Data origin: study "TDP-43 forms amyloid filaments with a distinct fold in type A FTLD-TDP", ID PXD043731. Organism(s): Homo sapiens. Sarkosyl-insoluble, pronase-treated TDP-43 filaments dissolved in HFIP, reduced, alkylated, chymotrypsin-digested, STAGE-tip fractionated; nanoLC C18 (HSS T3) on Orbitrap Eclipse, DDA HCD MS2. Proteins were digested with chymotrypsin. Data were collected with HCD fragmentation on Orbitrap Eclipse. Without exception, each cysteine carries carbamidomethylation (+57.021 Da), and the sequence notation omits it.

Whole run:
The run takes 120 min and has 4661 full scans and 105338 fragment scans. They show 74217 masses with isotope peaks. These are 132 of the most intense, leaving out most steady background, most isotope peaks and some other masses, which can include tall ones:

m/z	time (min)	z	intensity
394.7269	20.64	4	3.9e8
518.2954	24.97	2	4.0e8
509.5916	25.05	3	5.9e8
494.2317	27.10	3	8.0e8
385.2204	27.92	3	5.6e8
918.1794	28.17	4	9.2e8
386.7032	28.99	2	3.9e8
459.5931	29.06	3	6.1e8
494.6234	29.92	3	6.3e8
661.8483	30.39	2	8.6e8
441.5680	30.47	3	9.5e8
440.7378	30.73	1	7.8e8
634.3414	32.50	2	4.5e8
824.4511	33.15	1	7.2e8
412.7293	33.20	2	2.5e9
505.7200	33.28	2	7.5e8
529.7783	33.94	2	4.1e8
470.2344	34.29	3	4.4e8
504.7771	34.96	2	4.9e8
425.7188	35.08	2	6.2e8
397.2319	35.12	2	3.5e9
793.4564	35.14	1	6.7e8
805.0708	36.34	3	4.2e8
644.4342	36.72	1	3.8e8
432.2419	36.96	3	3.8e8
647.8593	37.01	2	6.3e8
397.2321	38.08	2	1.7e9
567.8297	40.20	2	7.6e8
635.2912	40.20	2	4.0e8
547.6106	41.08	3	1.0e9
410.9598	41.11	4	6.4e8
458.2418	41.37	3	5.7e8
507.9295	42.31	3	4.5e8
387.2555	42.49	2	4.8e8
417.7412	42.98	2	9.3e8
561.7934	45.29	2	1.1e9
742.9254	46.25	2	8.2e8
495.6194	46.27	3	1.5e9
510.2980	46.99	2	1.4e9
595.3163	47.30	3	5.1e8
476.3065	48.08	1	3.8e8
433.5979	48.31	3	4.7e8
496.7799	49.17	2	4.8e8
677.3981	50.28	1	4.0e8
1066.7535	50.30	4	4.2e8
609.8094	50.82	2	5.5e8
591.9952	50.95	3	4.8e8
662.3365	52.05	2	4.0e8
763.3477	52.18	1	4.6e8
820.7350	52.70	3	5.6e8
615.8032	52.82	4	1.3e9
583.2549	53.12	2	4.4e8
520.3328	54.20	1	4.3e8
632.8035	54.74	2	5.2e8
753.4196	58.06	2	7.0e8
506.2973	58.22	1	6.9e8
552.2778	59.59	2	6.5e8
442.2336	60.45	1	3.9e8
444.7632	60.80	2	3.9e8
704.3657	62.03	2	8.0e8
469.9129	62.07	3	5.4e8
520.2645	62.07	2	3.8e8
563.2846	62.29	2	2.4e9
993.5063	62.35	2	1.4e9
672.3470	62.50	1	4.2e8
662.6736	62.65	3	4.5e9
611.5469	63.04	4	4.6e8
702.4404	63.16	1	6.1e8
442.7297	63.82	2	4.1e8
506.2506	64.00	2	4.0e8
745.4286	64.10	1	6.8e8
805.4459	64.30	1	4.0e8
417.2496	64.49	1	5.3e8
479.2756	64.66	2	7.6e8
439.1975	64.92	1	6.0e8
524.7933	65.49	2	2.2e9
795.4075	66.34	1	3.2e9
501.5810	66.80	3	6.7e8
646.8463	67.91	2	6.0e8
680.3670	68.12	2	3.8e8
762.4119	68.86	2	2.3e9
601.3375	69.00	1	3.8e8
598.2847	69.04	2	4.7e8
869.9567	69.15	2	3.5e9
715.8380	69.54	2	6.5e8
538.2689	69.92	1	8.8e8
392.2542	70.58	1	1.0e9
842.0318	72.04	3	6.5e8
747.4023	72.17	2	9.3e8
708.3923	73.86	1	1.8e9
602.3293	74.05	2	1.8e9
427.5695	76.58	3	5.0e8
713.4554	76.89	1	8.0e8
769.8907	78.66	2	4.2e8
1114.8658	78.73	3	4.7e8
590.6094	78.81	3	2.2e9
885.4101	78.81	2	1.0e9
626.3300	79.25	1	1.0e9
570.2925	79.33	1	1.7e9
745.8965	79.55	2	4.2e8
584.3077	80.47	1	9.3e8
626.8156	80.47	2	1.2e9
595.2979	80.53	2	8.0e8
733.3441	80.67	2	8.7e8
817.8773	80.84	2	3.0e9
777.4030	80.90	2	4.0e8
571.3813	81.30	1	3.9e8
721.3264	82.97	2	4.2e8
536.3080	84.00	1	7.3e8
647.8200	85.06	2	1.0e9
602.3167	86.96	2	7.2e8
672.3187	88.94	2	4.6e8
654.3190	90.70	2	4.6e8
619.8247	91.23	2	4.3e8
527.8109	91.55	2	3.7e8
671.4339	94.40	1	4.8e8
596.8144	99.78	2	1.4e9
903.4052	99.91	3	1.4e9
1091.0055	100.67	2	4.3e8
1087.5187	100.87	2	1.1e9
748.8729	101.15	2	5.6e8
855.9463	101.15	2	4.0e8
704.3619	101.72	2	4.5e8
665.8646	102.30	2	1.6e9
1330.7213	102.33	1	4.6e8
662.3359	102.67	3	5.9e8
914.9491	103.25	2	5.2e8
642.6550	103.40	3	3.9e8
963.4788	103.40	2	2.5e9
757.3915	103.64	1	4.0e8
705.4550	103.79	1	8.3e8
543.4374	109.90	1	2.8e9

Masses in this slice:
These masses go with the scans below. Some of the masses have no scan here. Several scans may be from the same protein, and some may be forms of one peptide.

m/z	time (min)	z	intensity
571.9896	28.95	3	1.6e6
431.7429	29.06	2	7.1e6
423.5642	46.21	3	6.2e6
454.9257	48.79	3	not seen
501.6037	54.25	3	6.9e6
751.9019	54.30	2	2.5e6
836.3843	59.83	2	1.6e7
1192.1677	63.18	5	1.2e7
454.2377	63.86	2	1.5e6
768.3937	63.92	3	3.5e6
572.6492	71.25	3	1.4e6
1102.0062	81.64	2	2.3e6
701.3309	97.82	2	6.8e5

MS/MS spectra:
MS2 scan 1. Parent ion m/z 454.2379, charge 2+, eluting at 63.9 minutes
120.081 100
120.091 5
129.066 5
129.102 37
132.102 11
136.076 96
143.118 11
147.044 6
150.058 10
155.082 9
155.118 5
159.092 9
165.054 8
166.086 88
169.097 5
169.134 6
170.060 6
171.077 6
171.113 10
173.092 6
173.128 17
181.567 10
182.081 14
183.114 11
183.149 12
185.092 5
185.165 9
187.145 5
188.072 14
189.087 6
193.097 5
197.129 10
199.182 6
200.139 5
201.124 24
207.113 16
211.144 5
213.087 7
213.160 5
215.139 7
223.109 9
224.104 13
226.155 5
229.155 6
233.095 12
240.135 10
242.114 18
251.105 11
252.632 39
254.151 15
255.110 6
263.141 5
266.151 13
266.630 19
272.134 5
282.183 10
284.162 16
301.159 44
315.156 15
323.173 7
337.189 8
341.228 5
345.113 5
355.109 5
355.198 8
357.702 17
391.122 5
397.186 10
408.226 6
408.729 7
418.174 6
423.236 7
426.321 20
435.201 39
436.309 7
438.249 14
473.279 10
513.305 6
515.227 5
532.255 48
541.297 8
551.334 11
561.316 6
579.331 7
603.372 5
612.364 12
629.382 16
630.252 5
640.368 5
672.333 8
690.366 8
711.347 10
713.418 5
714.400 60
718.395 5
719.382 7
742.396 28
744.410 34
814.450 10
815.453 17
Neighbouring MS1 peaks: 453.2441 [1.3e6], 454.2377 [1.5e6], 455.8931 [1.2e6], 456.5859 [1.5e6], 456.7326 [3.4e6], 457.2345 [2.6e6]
Peak identities: immonium F = 120.081, immonium Y = 136.076, y1 = 166.086, a2 = 251.105, b4²⁺ = 266.630, b5²⁺ = 315.156, b3-NH3 = 418.174, b3 = 435.201, y4 = 473.279, b4-NH3 = 515.227, b4 = 532.255, y5 = 629.382, a6 = 714.400, b6 = 742.396, y6 = 744.410
Leading candidate: YDRPPLF
Probability correct: 98%
Source protein: a variant or close relative of Kinesin-like protein KIF1A (KIF1A, Q12756)

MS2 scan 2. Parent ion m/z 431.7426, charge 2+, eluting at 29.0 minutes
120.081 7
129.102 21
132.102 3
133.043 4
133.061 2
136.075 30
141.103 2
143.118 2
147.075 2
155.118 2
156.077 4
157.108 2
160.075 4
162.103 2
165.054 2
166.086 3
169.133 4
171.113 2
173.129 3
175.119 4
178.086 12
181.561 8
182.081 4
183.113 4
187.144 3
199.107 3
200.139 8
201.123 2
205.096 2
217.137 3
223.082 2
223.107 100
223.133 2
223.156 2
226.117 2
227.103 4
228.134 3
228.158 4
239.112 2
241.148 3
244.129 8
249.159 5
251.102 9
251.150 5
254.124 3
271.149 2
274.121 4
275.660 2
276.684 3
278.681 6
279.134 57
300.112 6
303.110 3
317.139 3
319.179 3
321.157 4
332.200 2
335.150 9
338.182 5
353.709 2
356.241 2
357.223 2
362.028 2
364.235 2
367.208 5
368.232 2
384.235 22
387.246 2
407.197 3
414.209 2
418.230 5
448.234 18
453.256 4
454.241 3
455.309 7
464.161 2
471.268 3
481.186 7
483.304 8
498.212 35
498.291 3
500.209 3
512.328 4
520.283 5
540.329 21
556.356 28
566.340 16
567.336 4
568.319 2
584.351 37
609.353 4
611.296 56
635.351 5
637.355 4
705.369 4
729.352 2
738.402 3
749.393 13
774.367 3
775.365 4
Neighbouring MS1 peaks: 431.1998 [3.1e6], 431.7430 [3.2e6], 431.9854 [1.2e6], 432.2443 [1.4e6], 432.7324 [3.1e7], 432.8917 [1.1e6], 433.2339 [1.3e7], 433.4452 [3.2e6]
Peak identities: immonium Y = 136.075, y1 = 182.081, a2 = 200.139, b2 = 228.134, y2 = 279.134, b6-H2O²⁺ = 332.200, a3 = 356.241, internal RVT = 357.223, b3-NH3 = 367.208, b3 = 384.235, a4 = 455.309, internal NRVT = 471.268, b4 = 483.304, a5 = 556.356, b5-H2O = 566.340, b5 = 584.351, y5 = 635.351, y6 = 749.393
Leading candidate: LNRVTPY
Probability correct: 99%
Source protein: Kinesin-like protein KIF1A (KIF1A, Q12756) (or a close relative)

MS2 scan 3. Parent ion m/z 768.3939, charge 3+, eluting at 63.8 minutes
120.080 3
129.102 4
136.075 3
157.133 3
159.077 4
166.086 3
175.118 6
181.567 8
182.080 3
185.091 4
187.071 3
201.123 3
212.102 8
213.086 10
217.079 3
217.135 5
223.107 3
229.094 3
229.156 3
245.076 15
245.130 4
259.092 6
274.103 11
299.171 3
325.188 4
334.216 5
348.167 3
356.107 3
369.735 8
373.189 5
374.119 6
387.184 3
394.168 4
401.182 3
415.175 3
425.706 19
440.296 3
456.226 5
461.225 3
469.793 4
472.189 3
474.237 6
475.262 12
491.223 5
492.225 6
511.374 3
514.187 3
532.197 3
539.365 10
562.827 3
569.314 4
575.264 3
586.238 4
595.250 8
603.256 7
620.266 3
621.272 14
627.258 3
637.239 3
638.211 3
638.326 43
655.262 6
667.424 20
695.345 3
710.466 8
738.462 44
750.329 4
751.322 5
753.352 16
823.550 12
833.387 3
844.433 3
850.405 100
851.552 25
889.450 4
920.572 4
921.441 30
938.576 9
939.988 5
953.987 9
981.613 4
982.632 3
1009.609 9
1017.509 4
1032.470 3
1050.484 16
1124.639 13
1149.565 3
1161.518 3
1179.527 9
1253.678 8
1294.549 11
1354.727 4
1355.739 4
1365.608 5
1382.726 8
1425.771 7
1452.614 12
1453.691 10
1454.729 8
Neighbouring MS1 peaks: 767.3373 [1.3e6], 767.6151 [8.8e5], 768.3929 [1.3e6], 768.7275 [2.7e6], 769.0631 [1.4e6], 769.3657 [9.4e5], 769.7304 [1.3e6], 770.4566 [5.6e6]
Peak identities: immonium Y = 136.075, internal SA = 159.077, y1 = 175.118, internal PD-CO = 185.091, internal AD = 187.071, internal IS = 201.123, internal PD = 213.086, internal DE = 245.076, internal EE = 259.092, internal SAD = 274.103, internal AVQ = 299.171, b6²⁺ = 334.216, internal DEE-H2O = 356.107, b7²⁺ = 369.735, internal DEE = 374.119, internal ISAD = 387.184, y8²⁺ = 425.706, b4 = 440.296, y9²⁺ = 461.225, b9²⁺ = 469.793, y5 = 475.262, a5 = 511.374, b5 = 539.365, b11²⁺ = 562.827, y6 = 638.326, b6 = 667.424, a7 = 710.466, b7 = 738.462, y7 = 753.352, a8 = 823.550, y8-NH3 = 833.387, y8 = 850.405, b8 = 851.552, b9-H2O = 920.572, y9 = 921.441, b9 = 938.576, a10 = 981.613, b10 = 1009.609, y10-H2O = 1032.470, y10 = 1050.484, b11 = 1124.639, y11-H2O = 1161.518, y11 = 1179.527, b12 = 1253.678, y12 = 1294.549, a13 = 1354.727, a13 isotope = 1355.739, b13 = 1382.726, y14 = 1452.614
Leading candidate: LRVAVQAISADEEAPDYGSGVR
Probability correct: 99%
Source protein: Kinesin-like protein KIF1A (KIF1A, Q12756)

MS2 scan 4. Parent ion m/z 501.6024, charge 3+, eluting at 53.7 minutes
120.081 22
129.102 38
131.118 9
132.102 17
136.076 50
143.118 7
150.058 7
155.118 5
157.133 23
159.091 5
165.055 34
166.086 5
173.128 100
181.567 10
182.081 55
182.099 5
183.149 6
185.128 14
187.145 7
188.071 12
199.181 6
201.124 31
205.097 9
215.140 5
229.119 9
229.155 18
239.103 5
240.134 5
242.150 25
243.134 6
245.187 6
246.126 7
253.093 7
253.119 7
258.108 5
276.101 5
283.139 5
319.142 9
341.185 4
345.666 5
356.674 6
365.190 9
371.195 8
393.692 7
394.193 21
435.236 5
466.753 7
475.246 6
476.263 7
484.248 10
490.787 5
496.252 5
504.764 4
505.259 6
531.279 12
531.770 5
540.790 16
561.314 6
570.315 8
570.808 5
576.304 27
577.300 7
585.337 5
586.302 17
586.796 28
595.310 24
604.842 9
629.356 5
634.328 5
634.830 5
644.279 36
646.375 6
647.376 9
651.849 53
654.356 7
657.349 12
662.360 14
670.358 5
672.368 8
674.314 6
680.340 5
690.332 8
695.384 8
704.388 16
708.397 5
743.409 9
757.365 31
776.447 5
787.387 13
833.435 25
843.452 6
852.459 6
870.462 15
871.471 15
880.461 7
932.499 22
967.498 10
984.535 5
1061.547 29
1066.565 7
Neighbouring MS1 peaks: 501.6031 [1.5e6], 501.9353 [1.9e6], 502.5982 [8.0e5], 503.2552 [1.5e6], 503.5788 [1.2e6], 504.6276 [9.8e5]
Peak identities: immonium Y = 136.076, a2 = 173.128, y1 = 182.081, b2 = 201.124, y2 = 319.142, internal LQE = 371.195, y7²⁺ = 466.753, y3 = 475.246, y8²⁺ = 531.279, y4 = 576.304, y9-H2O²⁺ = 586.302, y9-NH3²⁺ = 586.796, y9²⁺ = 595.310, y10²⁺ = 651.849, y5 = 704.388, y11²⁺ = 708.397, y6 = 833.435, y7 = 932.499, y8 = 1061.547
Leading candidate: SLLQEVEKTRHY
Probability correct: 99%
Source protein: Kinesin-like protein KIF1A (KIF1A, Q12756)

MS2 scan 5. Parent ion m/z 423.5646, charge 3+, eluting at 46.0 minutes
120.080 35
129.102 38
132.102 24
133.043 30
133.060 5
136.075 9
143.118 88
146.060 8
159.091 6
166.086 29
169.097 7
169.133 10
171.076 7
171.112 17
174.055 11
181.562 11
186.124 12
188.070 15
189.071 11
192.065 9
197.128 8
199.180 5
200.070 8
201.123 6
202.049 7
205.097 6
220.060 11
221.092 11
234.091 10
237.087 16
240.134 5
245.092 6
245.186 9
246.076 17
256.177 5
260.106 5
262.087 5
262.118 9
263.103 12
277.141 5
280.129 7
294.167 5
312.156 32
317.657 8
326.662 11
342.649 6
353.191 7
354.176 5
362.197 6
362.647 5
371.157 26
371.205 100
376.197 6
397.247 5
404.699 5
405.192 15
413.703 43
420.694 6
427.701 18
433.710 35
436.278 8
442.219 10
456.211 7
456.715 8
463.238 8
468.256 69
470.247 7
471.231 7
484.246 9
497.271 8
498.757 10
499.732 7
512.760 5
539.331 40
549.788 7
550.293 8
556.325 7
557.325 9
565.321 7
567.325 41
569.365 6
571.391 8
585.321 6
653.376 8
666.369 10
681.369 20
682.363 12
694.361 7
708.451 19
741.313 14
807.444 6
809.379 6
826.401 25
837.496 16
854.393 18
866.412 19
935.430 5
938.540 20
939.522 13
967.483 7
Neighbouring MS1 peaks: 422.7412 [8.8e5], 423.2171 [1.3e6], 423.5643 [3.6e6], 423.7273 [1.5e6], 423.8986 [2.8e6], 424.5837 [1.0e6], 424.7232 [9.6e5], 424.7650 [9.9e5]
Peak identities: y1 = 132.102, immonium C(cam) = 133.043, a2 = 143.118, b2 = 171.112, y2 = 245.186, b7²⁺ = 427.701, b8²⁺ = 456.211, y9²⁺ = 549.788, y9²⁺ isotope = 550.293, y5 = 571.391, y6 = 708.451, a7 = 826.401, y7 = 837.496, b7 = 854.393, y8 = 938.540
Leading candidate: AVCTEHRGILL
Probability correct: 99%
Source protein: Kinesin-like protein KIF1A (KIF1A, Q12756)
Probable second peptide in the scan: RVDPVNF (2+), giving y1 = 166.086, b2 = 256.177, y2 = 280.129, b3 = 371.205, b4 = 468.256, b5 = 567.325, b6 = 681.369

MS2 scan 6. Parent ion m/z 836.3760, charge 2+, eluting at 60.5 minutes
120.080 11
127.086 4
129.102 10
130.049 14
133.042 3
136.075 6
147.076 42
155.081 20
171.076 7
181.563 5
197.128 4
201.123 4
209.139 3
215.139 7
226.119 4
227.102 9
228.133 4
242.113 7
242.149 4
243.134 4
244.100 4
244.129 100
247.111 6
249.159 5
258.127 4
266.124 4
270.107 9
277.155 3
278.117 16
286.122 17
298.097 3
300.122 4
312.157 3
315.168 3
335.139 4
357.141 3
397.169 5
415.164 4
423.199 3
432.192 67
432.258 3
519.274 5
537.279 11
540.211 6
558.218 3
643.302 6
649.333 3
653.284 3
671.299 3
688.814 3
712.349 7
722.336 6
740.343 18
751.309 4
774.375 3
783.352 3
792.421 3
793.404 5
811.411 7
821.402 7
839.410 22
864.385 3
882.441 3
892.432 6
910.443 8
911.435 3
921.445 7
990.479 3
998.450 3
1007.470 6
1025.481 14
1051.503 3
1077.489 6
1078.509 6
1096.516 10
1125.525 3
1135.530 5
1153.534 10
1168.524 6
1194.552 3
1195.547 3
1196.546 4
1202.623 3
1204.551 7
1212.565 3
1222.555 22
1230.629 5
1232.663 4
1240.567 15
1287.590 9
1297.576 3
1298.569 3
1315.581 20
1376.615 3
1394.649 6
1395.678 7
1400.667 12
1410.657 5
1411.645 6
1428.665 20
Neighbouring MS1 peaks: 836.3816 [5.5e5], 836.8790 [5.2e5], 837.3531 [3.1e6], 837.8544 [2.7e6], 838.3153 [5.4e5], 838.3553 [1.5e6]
Peak identities: y1-NH3 = 130.049, immonium C(cam) = 133.042, y1 = 147.076, a2 = 215.139, internal GSP = 242.113, b2 = 243.134, y2 = 278.117, internal PGM = 286.122, b3-H2O = 312.157, y3 = 335.139, internal CHV = 397.169, y4-NH3 = 415.164, internal HVAD = 423.199, y4 = 432.192, b14-H2O²⁺ = 688.814, a6 = 712.349, b6-H2O = 722.336, b6 = 740.343, a7 = 811.411, b7-H2O = 821.402, b7 = 839.410, b8-H2O = 892.432, b8 = 910.443, b9-H2O = 1007.470, b9 = 1025.481, b10-H2O = 1078.509, b10 = 1096.516, b11-H2O = 1135.530, b11 = 1153.534, a12 = 1212.565, b12-H2O = 1222.555, b12 = 1240.567, b14-H2O = 1376.615, b14 = 1394.649
Leading candidate: ELSLCHVADAGSPGMQ
Probability correct: 99%
Source protein: Kinesin-like protein KIF1A (KIF1A, Q12756)

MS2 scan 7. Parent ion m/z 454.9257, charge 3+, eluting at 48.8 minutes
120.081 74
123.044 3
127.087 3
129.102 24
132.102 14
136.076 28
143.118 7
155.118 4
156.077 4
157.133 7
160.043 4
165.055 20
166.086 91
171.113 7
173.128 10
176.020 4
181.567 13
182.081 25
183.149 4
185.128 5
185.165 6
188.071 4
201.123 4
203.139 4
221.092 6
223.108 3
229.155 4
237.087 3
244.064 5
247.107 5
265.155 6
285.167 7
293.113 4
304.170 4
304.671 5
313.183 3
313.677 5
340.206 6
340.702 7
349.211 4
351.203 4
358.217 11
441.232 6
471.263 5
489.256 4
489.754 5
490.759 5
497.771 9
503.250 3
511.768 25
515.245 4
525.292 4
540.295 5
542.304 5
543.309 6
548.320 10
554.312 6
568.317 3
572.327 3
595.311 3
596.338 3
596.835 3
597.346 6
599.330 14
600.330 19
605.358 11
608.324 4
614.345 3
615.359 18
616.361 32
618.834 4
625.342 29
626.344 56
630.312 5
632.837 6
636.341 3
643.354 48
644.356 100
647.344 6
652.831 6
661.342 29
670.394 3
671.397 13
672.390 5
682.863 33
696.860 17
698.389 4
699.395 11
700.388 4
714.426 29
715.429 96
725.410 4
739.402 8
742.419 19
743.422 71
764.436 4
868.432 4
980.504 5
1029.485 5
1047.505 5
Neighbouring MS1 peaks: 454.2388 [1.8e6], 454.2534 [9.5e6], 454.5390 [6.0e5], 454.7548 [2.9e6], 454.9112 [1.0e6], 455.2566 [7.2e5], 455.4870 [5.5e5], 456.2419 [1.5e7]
Peak identities: immonium F = 120.081, a2 = 143.118, y1 = 166.086, b2 = 171.113, y2 = 223.108, y3 = 351.203, y9²⁺ = 490.759, y10²⁺ = 540.295, y11²⁺ = 596.835, b6 = 599.330, y6 = 636.341, y7 = 764.436, y9 = 980.504
Leading candidate: VAIVSEKGEVKGF
Probability correct: 90%
Source protein: Kinesin-like protein KIF1A (KIF1A, Q12756)

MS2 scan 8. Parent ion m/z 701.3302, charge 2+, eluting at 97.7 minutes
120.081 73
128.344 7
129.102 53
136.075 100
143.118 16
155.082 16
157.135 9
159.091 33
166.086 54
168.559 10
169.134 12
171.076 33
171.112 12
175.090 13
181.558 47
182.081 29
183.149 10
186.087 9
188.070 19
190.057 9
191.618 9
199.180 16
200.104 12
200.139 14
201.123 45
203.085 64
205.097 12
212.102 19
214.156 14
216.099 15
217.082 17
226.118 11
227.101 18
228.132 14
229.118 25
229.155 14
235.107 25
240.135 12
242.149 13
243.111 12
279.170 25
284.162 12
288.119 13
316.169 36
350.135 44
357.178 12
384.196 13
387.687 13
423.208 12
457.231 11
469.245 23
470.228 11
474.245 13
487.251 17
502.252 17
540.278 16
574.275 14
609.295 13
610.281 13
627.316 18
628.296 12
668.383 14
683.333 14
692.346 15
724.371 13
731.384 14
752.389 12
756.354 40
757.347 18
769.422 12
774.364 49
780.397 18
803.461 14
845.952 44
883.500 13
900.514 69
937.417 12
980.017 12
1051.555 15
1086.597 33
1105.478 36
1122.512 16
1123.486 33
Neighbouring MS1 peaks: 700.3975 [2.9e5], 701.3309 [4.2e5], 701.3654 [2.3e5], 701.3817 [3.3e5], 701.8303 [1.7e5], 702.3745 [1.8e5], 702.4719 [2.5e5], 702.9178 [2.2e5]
Peak identities: immonium F = 120.081, immonium Y = 136.075, y1 = 166.086, b2 = 200.104, y2 = 279.170, internal SAE = 288.119, internal YAD = 350.135, b5-H2O = 469.245, b5-NH3 = 470.228, b5 = 487.251, b6 = 574.275, y5-H2O = 610.281, b7-H2O = 627.316, y5 = 628.296, b8-H2O = 756.354, y6 = 757.347, b8 = 774.364, b9 = 937.417, b11-H2O = 1105.478, b11 = 1123.486
Leading candidate: QASSISAEYADIF
Probability correct: 99%
Source protein: Kinesin-like protein KIF1A (KIF1A, Q12756)

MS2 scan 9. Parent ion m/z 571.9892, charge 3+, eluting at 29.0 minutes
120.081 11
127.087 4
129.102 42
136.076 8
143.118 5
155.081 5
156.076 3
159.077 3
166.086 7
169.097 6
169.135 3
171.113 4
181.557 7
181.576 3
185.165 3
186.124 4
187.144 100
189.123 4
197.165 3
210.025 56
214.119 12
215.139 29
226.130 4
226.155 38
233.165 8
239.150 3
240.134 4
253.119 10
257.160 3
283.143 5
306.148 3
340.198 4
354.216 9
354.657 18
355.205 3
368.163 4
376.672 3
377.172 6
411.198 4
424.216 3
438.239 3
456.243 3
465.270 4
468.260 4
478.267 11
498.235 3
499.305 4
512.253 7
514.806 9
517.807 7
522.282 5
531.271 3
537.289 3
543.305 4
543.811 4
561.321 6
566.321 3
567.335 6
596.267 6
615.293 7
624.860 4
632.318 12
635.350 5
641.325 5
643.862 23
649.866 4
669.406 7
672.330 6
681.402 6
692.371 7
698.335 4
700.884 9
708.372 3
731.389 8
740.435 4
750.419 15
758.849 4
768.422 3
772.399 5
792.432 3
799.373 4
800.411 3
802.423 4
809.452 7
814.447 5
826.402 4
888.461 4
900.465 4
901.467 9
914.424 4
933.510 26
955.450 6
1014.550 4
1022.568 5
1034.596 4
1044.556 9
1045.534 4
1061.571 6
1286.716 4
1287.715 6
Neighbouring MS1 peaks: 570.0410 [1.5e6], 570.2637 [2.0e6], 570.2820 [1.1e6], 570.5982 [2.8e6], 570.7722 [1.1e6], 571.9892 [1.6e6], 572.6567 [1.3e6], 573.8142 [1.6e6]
Peak identities: immonium F = 120.081, y1 = 166.086, a2 = 187.144, b2 = 215.139, y2 = 253.119, internal NPK = 340.198, internal PKQ = 354.216, internal NPKQ = 468.260, y4 = 478.267, y9-H2O²⁺ = 522.282, prec-NH3³⁺ = 566.321, y11-NH3²⁺ = 635.350, y11²⁺ = 643.862, y12-NH3²⁺ = 692.371, y12²⁺ = 700.884, y13²⁺ = 750.419, y8 = 933.510, y9 = 1061.571, y11 = 1286.716, y11 isotope = 1287.715
Leading candidate: TIVNPKQPKETPKSF
Probability correct: 99%
Source protein: Kinesin-like protein KIF1A (KIF1A, Q12756)

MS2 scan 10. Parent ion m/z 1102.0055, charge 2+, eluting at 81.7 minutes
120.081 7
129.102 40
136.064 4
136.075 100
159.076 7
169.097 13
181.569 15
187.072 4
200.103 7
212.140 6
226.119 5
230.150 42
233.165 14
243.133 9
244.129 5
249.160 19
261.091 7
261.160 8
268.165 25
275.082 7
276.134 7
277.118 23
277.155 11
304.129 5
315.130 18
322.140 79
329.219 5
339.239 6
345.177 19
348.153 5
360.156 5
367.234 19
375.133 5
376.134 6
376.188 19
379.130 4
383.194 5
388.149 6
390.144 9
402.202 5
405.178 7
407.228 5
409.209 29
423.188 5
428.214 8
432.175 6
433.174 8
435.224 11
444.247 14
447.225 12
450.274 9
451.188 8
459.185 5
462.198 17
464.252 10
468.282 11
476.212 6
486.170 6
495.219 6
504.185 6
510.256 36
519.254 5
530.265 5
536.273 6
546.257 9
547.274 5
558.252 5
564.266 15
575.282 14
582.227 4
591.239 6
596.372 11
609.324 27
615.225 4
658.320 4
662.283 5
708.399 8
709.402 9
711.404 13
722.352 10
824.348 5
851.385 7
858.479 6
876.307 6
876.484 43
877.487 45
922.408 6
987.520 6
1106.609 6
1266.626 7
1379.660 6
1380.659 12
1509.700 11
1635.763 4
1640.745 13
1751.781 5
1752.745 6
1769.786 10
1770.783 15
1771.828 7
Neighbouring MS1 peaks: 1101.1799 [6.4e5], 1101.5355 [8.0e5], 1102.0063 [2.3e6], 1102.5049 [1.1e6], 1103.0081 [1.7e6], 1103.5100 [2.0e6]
Peak identities: immonium F = 120.081, immonium Y = 136.075, b2 = 159.076, internal PAV = 268.165, b3-H2O = 304.129, b3 = 322.140, internal VTK = 329.219, internal TKD = 345.177, internal PAVV = 367.234, internal MEN = 375.133, internal CTQ = 390.144, a4 = 407.228, y3 = 409.209, b4 = 435.224, internal VTKD = 444.247, internal PAVVT = 468.282, internal NCTQ = 504.185, y4 = 510.256, a5 = 536.273, b5-H2O = 546.257, b5 = 564.266, internal PAVVTK = 596.372, y5 = 609.324, y6 = 708.399, b7 = 824.348, y8-H2O = 858.479, y8 = 876.484, y8 isotope = 877.487, y9-NH3 = 987.520, y12 = 1379.660
Leading candidate: SAYIEMENCTQPAVVTKDF
Probability correct: 99%
Source protein: Kinesin-like protein KIF1A (KIF1A, Q12756)

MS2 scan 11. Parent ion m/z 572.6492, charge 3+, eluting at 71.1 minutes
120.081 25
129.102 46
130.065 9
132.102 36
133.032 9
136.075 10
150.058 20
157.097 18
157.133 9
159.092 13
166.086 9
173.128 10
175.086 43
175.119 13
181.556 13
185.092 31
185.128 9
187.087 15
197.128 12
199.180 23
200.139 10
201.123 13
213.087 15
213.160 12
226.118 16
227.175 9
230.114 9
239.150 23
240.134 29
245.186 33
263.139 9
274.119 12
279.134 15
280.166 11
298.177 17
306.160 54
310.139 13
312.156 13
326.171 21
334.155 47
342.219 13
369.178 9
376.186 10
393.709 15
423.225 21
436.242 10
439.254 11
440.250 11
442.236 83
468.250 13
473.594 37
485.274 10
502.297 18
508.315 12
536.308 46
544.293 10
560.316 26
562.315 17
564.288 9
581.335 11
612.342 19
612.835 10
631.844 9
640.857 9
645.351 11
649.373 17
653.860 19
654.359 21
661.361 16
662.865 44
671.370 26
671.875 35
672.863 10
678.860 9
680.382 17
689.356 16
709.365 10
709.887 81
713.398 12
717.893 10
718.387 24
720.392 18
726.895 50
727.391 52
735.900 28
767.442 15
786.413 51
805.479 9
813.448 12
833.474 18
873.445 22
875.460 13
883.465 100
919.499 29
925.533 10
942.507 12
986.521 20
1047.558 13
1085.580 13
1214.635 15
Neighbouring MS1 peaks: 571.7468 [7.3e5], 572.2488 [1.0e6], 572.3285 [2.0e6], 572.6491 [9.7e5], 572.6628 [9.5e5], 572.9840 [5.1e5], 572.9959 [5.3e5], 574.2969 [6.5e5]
Peak identities: a2 = 157.097, y1 = 175.119, b2 = 185.092, b3-H2O = 280.166, b3 = 298.177, internal PPD = 310.139, internal PDL = 326.171, internal PEAA = 369.178, y7²⁺ = 393.709, internal LPPD = 423.225, internal PDLL = 439.254, y8²⁺ = 442.236, y13³⁺ = 473.594, internal PPDLL = 536.308, y5 = 560.316, y11²⁺ = 612.835, y12²⁺ = 661.361, y6 = 689.356, y13²⁺ = 709.887, b7 = 720.392, y7 = 786.413, a8 = 805.479, b8 = 833.474, y8 = 883.465
Leading candidate: SPLPPDLLPPEAAKDR
Probability correct: 99%
Source protein: Kinesin-like protein KIF1A (KIF1A, Q12756)

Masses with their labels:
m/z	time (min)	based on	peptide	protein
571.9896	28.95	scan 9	TIVNPKQPKETPKSF	KIF1A
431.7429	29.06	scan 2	LNRVTPY	KIF1A (or a close relative)
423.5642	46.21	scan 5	AVCTEHRGILL	KIF1A
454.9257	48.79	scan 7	VAIVSEKGEVKGF	KIF1A
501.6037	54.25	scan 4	SLLQEVEKTRHY	KIF1A
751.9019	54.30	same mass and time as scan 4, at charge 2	SLLQEVEKTRHY	KIF1A
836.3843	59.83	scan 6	ELSLCHVADAGSPGMQ	KIF1A
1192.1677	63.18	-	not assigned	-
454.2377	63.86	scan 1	YDRPPLF	a variant or close relative of KIF1A
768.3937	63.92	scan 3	LRVAVQAISADEEAPDYGSGVR	KIF1A
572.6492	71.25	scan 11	SPLPPDLLPPEAAKDR	KIF1A
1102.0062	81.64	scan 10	SAYIEMENCTQPAVVTKDF	KIF1A
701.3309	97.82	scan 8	QASSISAEYADIF	KIF1A

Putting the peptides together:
- Scans 1, 2, 3, 4, 5, 6, 7, 8, 9, 10 and 11: 11 peptides of Kinesin-like protein KIF1A (KIF1A, Q12756) or of its close relatives.